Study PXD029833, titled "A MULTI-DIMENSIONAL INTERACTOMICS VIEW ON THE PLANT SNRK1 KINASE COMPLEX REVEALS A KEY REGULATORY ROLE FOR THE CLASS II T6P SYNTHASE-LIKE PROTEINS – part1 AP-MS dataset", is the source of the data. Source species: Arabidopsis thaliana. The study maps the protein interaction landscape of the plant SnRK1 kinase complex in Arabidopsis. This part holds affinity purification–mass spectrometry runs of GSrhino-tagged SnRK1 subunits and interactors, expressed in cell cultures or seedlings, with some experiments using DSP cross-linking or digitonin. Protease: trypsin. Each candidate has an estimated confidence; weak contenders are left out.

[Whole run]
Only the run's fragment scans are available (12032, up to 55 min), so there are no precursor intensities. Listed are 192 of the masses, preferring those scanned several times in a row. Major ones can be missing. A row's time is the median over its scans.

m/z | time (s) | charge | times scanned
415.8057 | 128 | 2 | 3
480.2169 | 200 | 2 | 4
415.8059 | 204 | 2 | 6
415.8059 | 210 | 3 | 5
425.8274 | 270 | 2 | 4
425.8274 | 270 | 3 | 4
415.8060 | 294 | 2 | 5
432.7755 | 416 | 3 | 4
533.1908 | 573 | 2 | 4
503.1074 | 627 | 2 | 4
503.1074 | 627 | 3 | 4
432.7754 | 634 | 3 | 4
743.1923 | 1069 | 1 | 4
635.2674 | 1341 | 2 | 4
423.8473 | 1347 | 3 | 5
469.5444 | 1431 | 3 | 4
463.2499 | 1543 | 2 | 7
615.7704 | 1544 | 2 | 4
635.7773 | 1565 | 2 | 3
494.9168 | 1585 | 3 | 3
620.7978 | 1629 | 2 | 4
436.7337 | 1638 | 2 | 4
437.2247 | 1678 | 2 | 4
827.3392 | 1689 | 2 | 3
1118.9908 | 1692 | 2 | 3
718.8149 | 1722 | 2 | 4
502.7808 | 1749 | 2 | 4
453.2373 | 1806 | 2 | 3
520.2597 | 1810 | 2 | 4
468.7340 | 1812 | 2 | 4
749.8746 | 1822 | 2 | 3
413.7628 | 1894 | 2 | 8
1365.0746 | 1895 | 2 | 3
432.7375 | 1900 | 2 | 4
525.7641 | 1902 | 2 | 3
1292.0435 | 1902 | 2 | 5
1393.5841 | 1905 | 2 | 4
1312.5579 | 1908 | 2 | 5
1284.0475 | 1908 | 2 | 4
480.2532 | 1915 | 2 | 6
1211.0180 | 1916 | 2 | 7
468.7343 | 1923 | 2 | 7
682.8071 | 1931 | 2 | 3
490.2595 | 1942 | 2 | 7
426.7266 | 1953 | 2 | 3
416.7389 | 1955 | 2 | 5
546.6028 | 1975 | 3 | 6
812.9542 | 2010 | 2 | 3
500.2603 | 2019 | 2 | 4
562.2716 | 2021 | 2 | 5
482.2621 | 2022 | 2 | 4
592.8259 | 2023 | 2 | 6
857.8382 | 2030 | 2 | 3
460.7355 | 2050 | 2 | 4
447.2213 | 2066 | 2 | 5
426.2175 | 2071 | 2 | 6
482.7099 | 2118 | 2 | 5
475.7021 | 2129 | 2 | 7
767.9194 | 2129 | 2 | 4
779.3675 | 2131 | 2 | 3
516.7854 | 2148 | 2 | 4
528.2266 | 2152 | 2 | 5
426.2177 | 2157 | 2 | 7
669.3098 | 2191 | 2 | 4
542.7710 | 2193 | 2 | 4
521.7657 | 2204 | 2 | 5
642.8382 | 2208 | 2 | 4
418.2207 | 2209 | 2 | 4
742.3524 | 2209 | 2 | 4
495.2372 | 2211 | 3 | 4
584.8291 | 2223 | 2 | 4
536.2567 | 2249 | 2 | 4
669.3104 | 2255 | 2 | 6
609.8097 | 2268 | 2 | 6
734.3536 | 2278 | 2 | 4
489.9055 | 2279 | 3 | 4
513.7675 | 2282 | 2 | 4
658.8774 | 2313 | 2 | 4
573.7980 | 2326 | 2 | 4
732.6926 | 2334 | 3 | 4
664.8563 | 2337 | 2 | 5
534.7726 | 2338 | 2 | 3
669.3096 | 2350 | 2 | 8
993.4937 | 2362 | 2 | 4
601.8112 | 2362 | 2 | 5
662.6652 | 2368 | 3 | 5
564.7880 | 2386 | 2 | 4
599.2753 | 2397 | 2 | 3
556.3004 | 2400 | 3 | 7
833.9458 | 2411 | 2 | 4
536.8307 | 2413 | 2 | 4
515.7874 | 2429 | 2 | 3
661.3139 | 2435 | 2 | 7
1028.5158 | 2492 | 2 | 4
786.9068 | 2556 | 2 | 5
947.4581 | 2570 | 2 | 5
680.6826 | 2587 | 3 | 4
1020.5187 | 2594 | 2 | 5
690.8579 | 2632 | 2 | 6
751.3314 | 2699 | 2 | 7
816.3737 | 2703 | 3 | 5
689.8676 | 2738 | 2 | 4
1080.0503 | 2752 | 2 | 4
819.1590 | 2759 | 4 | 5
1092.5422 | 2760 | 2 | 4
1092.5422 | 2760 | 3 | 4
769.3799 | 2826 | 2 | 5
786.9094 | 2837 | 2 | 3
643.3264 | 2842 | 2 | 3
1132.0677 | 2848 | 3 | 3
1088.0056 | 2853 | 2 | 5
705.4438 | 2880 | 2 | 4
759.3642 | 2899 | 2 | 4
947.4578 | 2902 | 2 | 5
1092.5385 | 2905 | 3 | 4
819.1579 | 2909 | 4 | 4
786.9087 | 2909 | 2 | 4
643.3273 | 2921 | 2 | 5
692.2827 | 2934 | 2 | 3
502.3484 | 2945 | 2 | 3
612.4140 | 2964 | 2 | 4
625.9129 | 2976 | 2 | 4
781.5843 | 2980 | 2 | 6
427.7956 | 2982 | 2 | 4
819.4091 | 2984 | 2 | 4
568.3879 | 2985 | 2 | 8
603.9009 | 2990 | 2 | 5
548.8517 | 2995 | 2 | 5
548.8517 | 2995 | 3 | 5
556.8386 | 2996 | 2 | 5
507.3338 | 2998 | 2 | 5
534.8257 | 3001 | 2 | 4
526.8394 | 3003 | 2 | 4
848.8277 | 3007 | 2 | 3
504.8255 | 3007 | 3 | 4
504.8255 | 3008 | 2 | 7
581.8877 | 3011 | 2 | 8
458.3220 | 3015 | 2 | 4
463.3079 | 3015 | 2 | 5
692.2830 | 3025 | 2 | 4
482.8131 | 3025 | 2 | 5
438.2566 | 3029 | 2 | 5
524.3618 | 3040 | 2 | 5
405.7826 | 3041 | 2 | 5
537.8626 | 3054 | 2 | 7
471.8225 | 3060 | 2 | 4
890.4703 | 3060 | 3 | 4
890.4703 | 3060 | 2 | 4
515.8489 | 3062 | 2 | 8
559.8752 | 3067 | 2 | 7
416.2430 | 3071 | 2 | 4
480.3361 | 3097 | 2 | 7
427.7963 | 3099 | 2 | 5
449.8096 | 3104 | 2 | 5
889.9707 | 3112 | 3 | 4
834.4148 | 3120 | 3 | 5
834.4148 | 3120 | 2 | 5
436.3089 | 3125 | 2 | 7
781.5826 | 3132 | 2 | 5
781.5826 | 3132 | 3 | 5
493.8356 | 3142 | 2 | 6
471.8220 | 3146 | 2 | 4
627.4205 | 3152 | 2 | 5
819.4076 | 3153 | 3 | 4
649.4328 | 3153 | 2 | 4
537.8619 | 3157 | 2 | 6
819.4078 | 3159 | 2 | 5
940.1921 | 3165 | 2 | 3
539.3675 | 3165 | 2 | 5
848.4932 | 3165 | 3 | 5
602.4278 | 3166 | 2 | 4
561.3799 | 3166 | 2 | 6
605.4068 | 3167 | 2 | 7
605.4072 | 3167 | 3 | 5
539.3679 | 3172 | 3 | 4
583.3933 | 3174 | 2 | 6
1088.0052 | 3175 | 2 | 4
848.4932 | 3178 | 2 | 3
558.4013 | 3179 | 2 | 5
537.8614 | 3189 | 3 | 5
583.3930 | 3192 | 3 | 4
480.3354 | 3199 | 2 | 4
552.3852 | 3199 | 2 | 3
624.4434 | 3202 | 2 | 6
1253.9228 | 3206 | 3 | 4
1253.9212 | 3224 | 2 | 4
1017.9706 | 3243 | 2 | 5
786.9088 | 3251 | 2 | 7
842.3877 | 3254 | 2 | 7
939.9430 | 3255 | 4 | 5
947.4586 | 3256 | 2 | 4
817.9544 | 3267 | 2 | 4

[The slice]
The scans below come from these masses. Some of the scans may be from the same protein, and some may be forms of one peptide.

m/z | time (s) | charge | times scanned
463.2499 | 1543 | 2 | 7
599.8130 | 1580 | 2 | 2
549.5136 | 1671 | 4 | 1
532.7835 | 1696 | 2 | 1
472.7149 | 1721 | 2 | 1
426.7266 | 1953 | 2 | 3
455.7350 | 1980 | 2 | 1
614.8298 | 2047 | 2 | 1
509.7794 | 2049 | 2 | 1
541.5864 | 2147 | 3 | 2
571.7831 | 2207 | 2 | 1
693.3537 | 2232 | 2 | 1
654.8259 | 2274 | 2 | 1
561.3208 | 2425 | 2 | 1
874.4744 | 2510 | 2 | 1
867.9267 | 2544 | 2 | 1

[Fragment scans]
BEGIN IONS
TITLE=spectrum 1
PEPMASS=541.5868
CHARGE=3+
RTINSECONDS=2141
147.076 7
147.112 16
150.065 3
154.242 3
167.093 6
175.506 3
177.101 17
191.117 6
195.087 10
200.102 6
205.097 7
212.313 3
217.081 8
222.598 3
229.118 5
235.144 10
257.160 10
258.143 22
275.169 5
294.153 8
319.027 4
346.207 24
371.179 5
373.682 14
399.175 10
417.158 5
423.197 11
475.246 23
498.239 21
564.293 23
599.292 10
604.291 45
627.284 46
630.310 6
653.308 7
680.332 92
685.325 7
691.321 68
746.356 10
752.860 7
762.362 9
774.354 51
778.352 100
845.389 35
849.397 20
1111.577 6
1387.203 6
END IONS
Peak identities: y7 (778.352) | y6 (691.321) | b7 (774.354) | b6 (627.284) | y5 (604.291) | b8 (845.389) | y3 (346.207) | y4 (475.246) | y2-NH3 (258.143) | b5 (498.239) | y8 (849.397) | a2 (177.101) | y1 (147.112) | b8^2 (423.197) | a6 (599.292) | b4 (399.175) | internal GH (195.087) | a7 (746.356) | y2-H2O (257.160) | internal SE (217.081) | internal GHV (294.153) | b2 (205.097) | internal GH-CO (167.093) | internal AQ (200.102) | internal VE (229.118) | internal SEEA (417.158) | a4 (371.179) | y2 (275.169)
Putative peptide: GFGHVEFASSEEAQK
Estimated confidence: 99%
Source protein: Nucleolin 1 (NUCL1, Q9FVQ1)

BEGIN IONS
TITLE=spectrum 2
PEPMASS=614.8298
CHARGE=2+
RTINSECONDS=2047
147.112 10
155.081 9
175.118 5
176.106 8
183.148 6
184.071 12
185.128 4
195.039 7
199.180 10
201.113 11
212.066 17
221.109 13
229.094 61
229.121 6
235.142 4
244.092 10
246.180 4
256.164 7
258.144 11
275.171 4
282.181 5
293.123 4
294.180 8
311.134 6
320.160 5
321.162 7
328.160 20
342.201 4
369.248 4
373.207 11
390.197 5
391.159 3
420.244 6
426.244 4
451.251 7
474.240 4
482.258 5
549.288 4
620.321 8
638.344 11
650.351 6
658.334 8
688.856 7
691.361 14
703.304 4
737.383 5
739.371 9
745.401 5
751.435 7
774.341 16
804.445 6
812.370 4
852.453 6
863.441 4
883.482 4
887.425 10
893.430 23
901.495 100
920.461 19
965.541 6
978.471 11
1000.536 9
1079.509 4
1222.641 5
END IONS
Peak identities: y9 (901.495) | b2 (229.094) | b3 (328.160) | b2-NH3 (212.066) | y7 (691.361) | y1 (147.112) | y6 (620.321) | internal IAA (256.164) | y9^2 (451.251) | b3-NH3 (311.134) | y8 (804.445) | y4 (420.244) | internal PIAAE (482.258) | internal PIA (282.181) | y5 (549.288) | y9-H2O (883.482) | y2 (246.180) | internal IA (185.128)
Putative peptide: NNVPIAAESSVK
Estimated confidence: 99%
Source protein: RecQ mediated genome instability protein 1 OB-fold domain-containing protein (At5g19950, A0A654G2V3)
Apparently also in the isolation window: VEIIANDQGNR, charge 2, m/z 614.82; its peaks: y1 (175.118) | b3 (342.201) | y4 (474.240) | y7 (774.341) | y8 (887.425)

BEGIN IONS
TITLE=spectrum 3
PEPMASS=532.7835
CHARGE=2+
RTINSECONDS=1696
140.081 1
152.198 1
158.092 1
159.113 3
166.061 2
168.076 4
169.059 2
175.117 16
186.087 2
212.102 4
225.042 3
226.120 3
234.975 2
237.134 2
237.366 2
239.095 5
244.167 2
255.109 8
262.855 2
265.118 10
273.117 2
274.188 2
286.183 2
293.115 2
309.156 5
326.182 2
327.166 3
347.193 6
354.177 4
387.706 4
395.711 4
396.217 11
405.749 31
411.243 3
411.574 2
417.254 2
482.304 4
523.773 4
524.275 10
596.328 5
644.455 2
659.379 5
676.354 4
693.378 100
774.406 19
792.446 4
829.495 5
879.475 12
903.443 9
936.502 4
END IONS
Peak identities: y6 (693.378) | y1 (175.117) | y8 (879.475) | parent-NH3^2 (524.275) | b3-H2O (255.109) | y6^2 (347.193) | y5 (596.328) | parent-H2O^2 (523.773) | internal PN (212.102) | y9 (936.502) | y6-NH3 (676.354) | b2-H2O (168.076) | b4-H2O (354.177) | y7 (792.446) | y3 (411.243) | internal HV (237.134) | b2 (186.087) | b2-NH3 (169.059) | y2 (274.188) | b3 (273.117) | a2 (158.092)
Putative peptide: QGSVPNAHVR
Estimated confidence: 99%
Source protein: Putative DEAD-box ATP-dependent RNA helicase 29 (RH29, O49289)

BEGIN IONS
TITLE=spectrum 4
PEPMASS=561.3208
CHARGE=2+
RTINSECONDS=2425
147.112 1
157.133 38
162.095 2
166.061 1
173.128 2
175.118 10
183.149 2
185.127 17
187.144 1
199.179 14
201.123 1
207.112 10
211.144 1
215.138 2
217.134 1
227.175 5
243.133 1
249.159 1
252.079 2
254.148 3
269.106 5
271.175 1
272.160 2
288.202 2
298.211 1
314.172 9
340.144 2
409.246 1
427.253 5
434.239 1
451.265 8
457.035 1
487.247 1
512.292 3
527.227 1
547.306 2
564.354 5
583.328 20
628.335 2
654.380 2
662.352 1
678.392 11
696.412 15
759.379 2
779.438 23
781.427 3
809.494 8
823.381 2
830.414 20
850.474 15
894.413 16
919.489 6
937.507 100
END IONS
Peak identities: y8 (937.507) | a2 (157.133) | y6 (779.438) | b2 (185.127) | y7 (850.474) | y5 (678.392) | y1 (175.118) | y3 (451.265) | y8-H2O (919.489) | y4 (564.354) | b3-H2O (254.148) | y2 (288.202) | b3 (272.160) | internal IS-CO (173.128) | y3-NH3 (434.239) | y2-NH3 (271.175) | internal IS (201.123)
Putative peptide: AISATNLYLR
Estimated confidence: 99%
Source protein: Pre-mRNA-processing-splicing factor 8A (PRP8A, Q9SSD2) (or a close relative)

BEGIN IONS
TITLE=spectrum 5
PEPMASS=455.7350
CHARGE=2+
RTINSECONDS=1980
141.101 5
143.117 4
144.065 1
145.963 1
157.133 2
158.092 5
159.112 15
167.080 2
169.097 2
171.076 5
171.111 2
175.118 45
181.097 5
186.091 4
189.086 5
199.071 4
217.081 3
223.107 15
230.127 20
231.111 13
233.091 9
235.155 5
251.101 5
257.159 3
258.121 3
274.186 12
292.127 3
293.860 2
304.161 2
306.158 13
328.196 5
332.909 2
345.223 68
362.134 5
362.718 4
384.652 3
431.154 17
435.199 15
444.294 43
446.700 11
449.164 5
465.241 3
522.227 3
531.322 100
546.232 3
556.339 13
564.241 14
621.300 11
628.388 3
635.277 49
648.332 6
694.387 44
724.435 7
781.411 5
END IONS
Peak identities: y5 (531.322) | y3 (345.223) | y1 (175.118) | y6 (694.387) | y4 (444.294) | internal SY-CO (223.107) | y2 (274.186) | internal SY-H2O (233.091) | a2 (189.086) | y1-NH3 (158.092) | b4-H2O (449.164) | y3-NH3 (328.196) | y7 (781.411) | internal SY (251.101) | b3-H2O (362.134) | internal VA-CO (143.117) | b2-H2O (199.071) | y2-NH3 (257.159) | b2 (217.081) | internal VA (171.111)
Putative peptide: ESYSVAVR
Estimated confidence: 99%
Source protein: Pre-mRNA-processing-splicing factor 8A (PRP8A, Q9SSD2)

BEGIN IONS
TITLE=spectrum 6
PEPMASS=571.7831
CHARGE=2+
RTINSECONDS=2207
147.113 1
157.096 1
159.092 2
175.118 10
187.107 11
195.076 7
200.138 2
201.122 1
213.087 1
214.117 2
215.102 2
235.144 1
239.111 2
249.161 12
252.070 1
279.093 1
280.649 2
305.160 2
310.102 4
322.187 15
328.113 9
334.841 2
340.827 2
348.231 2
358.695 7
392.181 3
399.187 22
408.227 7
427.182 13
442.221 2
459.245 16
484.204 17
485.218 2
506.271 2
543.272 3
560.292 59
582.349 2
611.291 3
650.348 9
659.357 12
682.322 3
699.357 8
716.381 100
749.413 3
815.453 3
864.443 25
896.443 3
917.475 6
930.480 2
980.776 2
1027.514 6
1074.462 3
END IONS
Peak identities: y6 (716.381) | y4 (560.292) | a4 (399.187) | b5 (484.204) | y3 (459.245) | y2 (322.187) | b4 (427.182) | y5 (659.357) | internal DV-CO (187.107) | y1 (175.118) | b3 (328.113) | y6-NH3 (699.357) | y7^2 (408.227) | b2-H2O (195.076) | y6^2 (358.695) | b3-H2O (310.102) | y7 (815.453) | y4-NH3 (543.272) | y8 (930.480) | internal DV (215.102) | y3-NH3 (442.221) | y2-NH3 (305.160) | internal TH (239.111) | b2 (213.087) | internal VG (157.096) | internal VT (201.122)
Putative peptide: [Gln->pyro-Glu]-QTDVGVTHFR
Estimated confidence: 99%
Source protein: Pre-mRNA-processing-splicing factor 8A (PRP8A, Q9SSD2)

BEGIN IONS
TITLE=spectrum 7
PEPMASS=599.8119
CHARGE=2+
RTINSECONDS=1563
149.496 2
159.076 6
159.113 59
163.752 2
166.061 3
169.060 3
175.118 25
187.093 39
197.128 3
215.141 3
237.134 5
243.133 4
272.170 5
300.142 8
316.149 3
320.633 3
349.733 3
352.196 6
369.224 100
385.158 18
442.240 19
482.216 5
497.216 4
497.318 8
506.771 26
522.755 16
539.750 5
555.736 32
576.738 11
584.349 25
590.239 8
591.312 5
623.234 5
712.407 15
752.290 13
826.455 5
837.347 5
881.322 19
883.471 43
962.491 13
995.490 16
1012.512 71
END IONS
Peak identities: y3 (369.224) | y9 (1012.512) | a2 (159.113) | y8 (883.471) | y5 (584.349) | y1 (175.118) | y8^2 (442.240) | y9-NH3 (995.490) | y6 (712.407) | y4 (497.318) | y3-NH3 (352.196) | y7 (826.455) | y2 (272.170) | b3 (316.149)
Putative peptide: SVEGNQSKPPR
Estimated confidence: 99%
Source protein: Kinesin-like protein KIN-13B (KIN13B, Q940Y8)

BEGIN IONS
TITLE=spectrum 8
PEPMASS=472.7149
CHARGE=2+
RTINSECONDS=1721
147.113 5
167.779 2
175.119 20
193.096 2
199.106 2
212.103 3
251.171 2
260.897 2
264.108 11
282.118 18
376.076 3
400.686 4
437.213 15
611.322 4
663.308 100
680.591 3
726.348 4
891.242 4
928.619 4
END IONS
Peak identities: y5 (663.308) | y1 (175.119) | b3 (282.118) | y3 (437.213) | b3-H2O (264.108) | y6^2 (400.686)
Putative peptide: SGHPEFDR
Estimated confidence: 98%
Source protein: Chorismate synthase (CBE1, Q56YR0)

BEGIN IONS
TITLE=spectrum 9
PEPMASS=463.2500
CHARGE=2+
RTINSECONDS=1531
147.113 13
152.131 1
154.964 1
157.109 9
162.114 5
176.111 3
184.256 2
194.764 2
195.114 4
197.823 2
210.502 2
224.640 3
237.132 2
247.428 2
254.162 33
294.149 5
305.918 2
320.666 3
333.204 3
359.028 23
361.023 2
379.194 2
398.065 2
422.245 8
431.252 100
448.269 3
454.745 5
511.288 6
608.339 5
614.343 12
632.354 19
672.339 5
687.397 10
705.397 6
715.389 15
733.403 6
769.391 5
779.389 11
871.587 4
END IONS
Peak identities: parent-CH4SO^2 (431.252) | b2 (254.162) | b6 (632.354) | b7-CH4SO (715.389) | y1 (147.113) | b6-H2O (614.343) | b7 (779.389) | y7-CH4SO (705.397) | y5-CH4SO (511.288) | y7 (769.391) | y6-CH4SO (608.339) | y6 (672.339) | y2 (294.149) | b3-H2O (333.204) | b4^2 (224.640) | b4 (448.269) | b2-NH3 (237.132)
Putative peptide: RPPPPSM[Oxidation]K
Estimated confidence: 99%
Source protein: Chorismate synthase (CBE1, Q56YR0)

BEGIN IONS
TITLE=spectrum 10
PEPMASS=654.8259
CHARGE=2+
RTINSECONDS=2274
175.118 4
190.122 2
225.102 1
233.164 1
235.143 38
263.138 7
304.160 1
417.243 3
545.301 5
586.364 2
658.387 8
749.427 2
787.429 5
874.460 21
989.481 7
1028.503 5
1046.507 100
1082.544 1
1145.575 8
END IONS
Peak identities: y9 (1046.507) | a2 (235.143) | y7 (874.460) | y5 (658.387) | y10 (1145.575) | y8 (989.481) | b2 (263.138) | y6 (787.429) | y4 (545.301) | y9-H2O (1028.503) | y1 (175.118) | y3 (417.243) | y2 (304.160)
Putative peptide: YVGDSELQLER
Estimated confidence: 99%
Source protein: Tubulin beta-7 chain (TUBB7, P29515)

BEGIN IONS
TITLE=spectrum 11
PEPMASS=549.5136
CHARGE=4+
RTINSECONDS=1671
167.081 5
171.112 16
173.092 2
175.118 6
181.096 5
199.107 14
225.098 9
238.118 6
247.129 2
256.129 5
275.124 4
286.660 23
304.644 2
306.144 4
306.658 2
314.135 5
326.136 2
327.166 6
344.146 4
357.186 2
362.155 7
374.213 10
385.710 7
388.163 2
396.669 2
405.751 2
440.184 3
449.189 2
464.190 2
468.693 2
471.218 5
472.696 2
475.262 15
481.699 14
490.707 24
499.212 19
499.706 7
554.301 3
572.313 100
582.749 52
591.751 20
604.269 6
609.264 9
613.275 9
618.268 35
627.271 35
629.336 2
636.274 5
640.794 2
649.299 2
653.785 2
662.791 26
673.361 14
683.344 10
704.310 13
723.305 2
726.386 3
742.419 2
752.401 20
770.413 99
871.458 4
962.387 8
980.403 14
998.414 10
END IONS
Peak identities: y6 (572.313) | y8 (770.413) | b11-H2O^2 (582.749) | b5-H2O (618.268) | b12^2 (627.271) | b13^2 (662.791) | b9-H2O^2 (490.707) | y6^2 (286.660) | b11^2 (591.751) | y8-H2O (752.401) | b4 (499.212) | internal TP-CO (171.112) | y5 (475.262) | y7 (673.361) | b9-H2O (980.403) | internal TP (199.107) | b14-H2O^2 (704.310) | y4 (374.213) | b9 (998.414) | b2 (225.098) | b9^2 (499.706) | b3 (362.155) | y8^2 (385.710) | internal PSA-H2O (238.118) | y1 (175.118) | internal PSAA (327.166) | b5 (636.274) | internal PSA (256.129) | internal TP-H2O (181.096) | a4 (471.218) | b3-H2O (344.146) | y9 (871.458) | internal HH (275.124) | b8-H2O^2 (440.184) | y6-H2O (554.301) | b13-H2O^2 (653.785) | b7-H2O^2 (396.669) | b8^2 (449.189) | internal AT (173.092) | y4-NH3 (357.186) | internal HH-CO (247.129) | b6 (723.305)
Putative peptide: HSHHHSSSTPSAATPTPTAGAR
Estimated confidence: 99%
Source protein: Universal stress protein PHOS34 (PHOS34, Q8L4N1)

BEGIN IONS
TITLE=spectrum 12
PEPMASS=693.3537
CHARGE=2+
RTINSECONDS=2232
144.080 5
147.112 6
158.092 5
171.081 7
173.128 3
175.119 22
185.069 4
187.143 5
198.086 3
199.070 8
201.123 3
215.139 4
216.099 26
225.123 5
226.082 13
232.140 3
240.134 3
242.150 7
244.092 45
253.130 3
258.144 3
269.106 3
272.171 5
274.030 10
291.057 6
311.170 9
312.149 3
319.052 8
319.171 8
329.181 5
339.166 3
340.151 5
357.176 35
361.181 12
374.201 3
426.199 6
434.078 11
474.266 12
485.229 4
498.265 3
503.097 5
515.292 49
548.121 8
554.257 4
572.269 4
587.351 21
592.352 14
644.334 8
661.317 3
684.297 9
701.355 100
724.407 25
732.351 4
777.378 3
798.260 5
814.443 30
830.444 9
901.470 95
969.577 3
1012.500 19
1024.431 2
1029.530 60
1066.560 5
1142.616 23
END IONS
Peak identities: y7 (701.355) | y9 (901.470) | y10 (1029.530) | y5 (515.292) | b2 (244.092) | b3 (357.176) | y8 (814.443) | a2 (216.099) | y11 (1142.616) | y1 (175.119) | y10-NH3 (1012.500) | b2-H2O (226.082) | y6 (644.334) | y3 (319.171) | internal LQ (242.150) | b3-NH3 (340.151) | a3 (329.181) | y1-NH3 (158.092) | b4 (485.229) | b5-H2O (554.257) | b5 (572.269) | b3-H2O (339.166) | y5-NH3 (498.265) | y2 (232.140) | internal SI-CO (173.128) | internal SIG (258.144) | internal SI (201.123) | internal SIG-H2O (240.134)
Putative peptide: NELQSIGEPVSGR
Estimated confidence: 99%
Source protein: Chorismate synthase (CBE1, Q56YR0)

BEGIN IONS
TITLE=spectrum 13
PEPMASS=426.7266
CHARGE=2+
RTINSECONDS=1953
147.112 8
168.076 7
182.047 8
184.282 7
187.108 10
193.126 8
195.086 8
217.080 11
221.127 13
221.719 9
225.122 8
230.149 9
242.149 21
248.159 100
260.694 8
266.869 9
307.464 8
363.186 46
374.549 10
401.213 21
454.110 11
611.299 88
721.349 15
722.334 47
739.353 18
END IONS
Peak identities: y2 (248.159) | y5 (611.299) | y6-NH3 (722.334) | y3 (363.186) | b2 (242.149) | y6 (739.353) | y6-H2O (721.349) | internal DT (217.080) | y2-H2O (230.149) | b2-NH3 (225.122) | y1 (147.112)
Putative peptide: LQTFDTK
Estimated confidence: 99%
Source protein: Chorismate synthase (CBE1, Q56YR0)

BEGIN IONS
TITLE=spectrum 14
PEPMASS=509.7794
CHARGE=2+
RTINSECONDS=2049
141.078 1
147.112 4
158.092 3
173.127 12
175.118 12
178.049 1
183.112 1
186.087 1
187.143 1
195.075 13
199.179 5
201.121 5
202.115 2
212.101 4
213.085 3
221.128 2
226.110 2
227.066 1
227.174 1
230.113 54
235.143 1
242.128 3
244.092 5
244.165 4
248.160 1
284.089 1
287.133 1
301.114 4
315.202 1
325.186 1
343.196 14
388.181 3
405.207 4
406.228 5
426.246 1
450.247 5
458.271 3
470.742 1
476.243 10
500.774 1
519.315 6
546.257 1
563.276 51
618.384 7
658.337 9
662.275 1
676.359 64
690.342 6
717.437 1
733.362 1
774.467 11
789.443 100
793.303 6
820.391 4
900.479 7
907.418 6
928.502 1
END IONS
Peak identities: y7 (789.443) | y6 (676.359) | b2 (230.113) | y5 (563.276) | b3 (343.196) | internal LS-CO (173.127) | y1 (175.118) | y4 (476.243) | y8-NH3 (900.479) | internal LS (201.121) | y8-H2O^2 (450.247) | internal LL-CO (199.179) | b2-H2O (212.101) | y3 (405.207) | b2-NH3 (213.085) | y3-NH3 (388.181) | y1-NH3 (158.092) | a2 (202.115) | internal LL (227.174) | parent-H2O^2 (500.774) | b3-H2O (325.186) | y2-NH3 (287.133) | a3 (315.202) | internal LS-H2O (183.112)
Putative peptide: TQLLSATER
Estimated confidence: 99%
Source protein: Chorismate synthase (CBE1, Q56YR0)

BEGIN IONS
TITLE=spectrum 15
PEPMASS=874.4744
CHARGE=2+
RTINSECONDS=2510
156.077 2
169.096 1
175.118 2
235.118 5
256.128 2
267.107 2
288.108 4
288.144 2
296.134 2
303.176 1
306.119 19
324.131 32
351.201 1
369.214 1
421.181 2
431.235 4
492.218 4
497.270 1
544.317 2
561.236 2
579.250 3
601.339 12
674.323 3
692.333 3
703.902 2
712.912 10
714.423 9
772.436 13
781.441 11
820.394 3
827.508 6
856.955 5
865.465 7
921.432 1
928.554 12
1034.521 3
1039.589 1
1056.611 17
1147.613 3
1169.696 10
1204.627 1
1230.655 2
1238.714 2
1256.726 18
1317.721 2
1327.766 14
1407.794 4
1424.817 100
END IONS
Peak identities: y13 (1424.817) | b3 (324.131) | b3-H2O (306.119) | y11 (1256.726) | y9 (1056.611) | y12 (1327.766) | y14-H2O^2 (772.436) | y5 (601.339) | y8 (928.554) | y14^2 (781.441) | y13^2 (712.912) | y10 (1169.696) | y6 (714.423) | parent-H2O^2 (865.465) | y7 (827.508) | internal HP (235.118) | b5 (492.218) | y3 (431.235) | y13-NH3 (1407.794) | b11 (1147.613) | b7-H2O (674.323) | b7 (692.333) | b8 (820.394) | b10 (1034.521) | b6 (579.250) | y13-H2O^2 (703.902) | b13 (1317.721) | y1 (175.118) | internal PAS (256.128) | b6-H2O (561.236) | b4 (421.181) | y11-H2O (1238.714) | internal EH (267.107) | y4 (544.317) | a3 (296.134) | y9-NH3 (1039.589) | b9 (921.432) | y2 (303.176) | internal PASLQ (497.270) | b12 (1204.627) | internal PA (169.096) | internal PASL (369.214)
Putative peptide: GEHPASLQTLLGIQQR
Estimated confidence: 99%
Source protein: Chorismate synthase (CBE1, Q56YR0)

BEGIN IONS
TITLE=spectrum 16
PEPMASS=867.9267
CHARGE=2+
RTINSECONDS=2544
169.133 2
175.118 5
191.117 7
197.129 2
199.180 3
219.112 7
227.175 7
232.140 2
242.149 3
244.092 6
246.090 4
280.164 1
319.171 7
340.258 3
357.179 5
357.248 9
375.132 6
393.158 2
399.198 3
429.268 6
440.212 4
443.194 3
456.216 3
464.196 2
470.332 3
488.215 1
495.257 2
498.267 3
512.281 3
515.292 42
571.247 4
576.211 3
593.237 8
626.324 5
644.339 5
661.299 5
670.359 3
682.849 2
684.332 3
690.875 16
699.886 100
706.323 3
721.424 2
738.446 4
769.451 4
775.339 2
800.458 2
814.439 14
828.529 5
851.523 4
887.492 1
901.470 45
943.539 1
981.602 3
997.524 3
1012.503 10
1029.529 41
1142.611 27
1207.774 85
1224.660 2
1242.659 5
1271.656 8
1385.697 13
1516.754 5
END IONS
Relative to scan 12, this peptide measures about 349.15 Da heavier. Recurring here: that scan's y2, y3, y5, y6, y8, y9, y10 and y11. Shifted by that mass: that scan's b2 to 593.237 (b5 here), b3 to 706.323 (b6 here).
Peak identities: y9 (901.470) | y5 (515.292) | y10 (1029.529) | y11 (1142.611) | y8 (814.439) | y13 (1385.697) | y10-NH3 (1012.503) | b5 (593.237) | y12 (1271.656) | y3 (319.171) | b2 (219.112) | a2 (191.117) | internal NE (244.092) | internal MNE (375.132) | internal NEL (357.179) | y6 (644.339) | y1 (175.118) | y6-H2O (626.324) | internal MN (246.090) | b5-NH3 (576.211) | y5-NH3 (498.267) | y7-NH3 (684.332) | b6 (706.323) | internal LQ (242.149) | internal PV-CO (169.133) | y2 (232.140) | b4 (464.196) | internal PV (197.129) | internal FMN (393.158) | internal MNEL (488.215)
Putative peptide: AFMNELQSIGEPVSGR
Estimated confidence: 99%
Source protein: Chorismate synthase (CBE1, Q56YR0)

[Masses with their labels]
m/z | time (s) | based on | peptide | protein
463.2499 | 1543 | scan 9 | RPPPPSM[Oxidation]K | CBE1
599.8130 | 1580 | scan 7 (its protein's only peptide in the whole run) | SVEGNQSKPPR | KIN13B (rests on one peptide)
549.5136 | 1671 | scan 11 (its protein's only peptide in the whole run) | HSHHHSSSTPSAATPTPTAGAR | PHOS34 (rests on one peptide)
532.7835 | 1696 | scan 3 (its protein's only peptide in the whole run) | QGSVPNAHVR | RH29 (rests on one peptide)
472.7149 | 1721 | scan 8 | SGHPEFDR | CBE1
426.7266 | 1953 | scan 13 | LQTFDTK | CBE1
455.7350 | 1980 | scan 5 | ESYSVAVR | PRP8A
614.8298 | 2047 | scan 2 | NNVPIAAESSVK | RecQ mediated genome instability protein 1 OB-fold domain-containing protein (A0A654G2V3)
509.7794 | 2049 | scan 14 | TQLLSATER | CBE1
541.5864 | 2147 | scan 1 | GFGHVEFASSEEAQK | NUCL1
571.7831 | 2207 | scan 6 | [Gln->pyro-Glu]-QTDVGVTHFR | PRP8A
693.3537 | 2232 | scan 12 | NELQSIGEPVSGR | CBE1
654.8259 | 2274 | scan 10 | YVGDSELQLER | TUBB7
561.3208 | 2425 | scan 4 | AISATNLYLR | PRP8A (or a close relative)
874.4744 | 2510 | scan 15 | GEHPASLQTLLGIQQR | CBE1
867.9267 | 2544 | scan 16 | AFMNELQSIGEPVSGR | CBE1

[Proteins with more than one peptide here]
- Scans 4, 5 and 6: 3 peptides of Pre-mRNA-processing-splicing factor 8A (PRP8A, Q9SSD2). These scans cover residues 871-878, 1369-1378 and 2101-2110 of its 2359 residues. 1 of the peptides could also come from a close relative.
- Scans 8, 9, 12, 13, 14, 15 and 16: 7 peptides of Chorismate synthase (CBE1, Q56YR0). These scans cover residues 517-523, 627-643, 674-689, 861-868 and 943-958 of its 991 residues.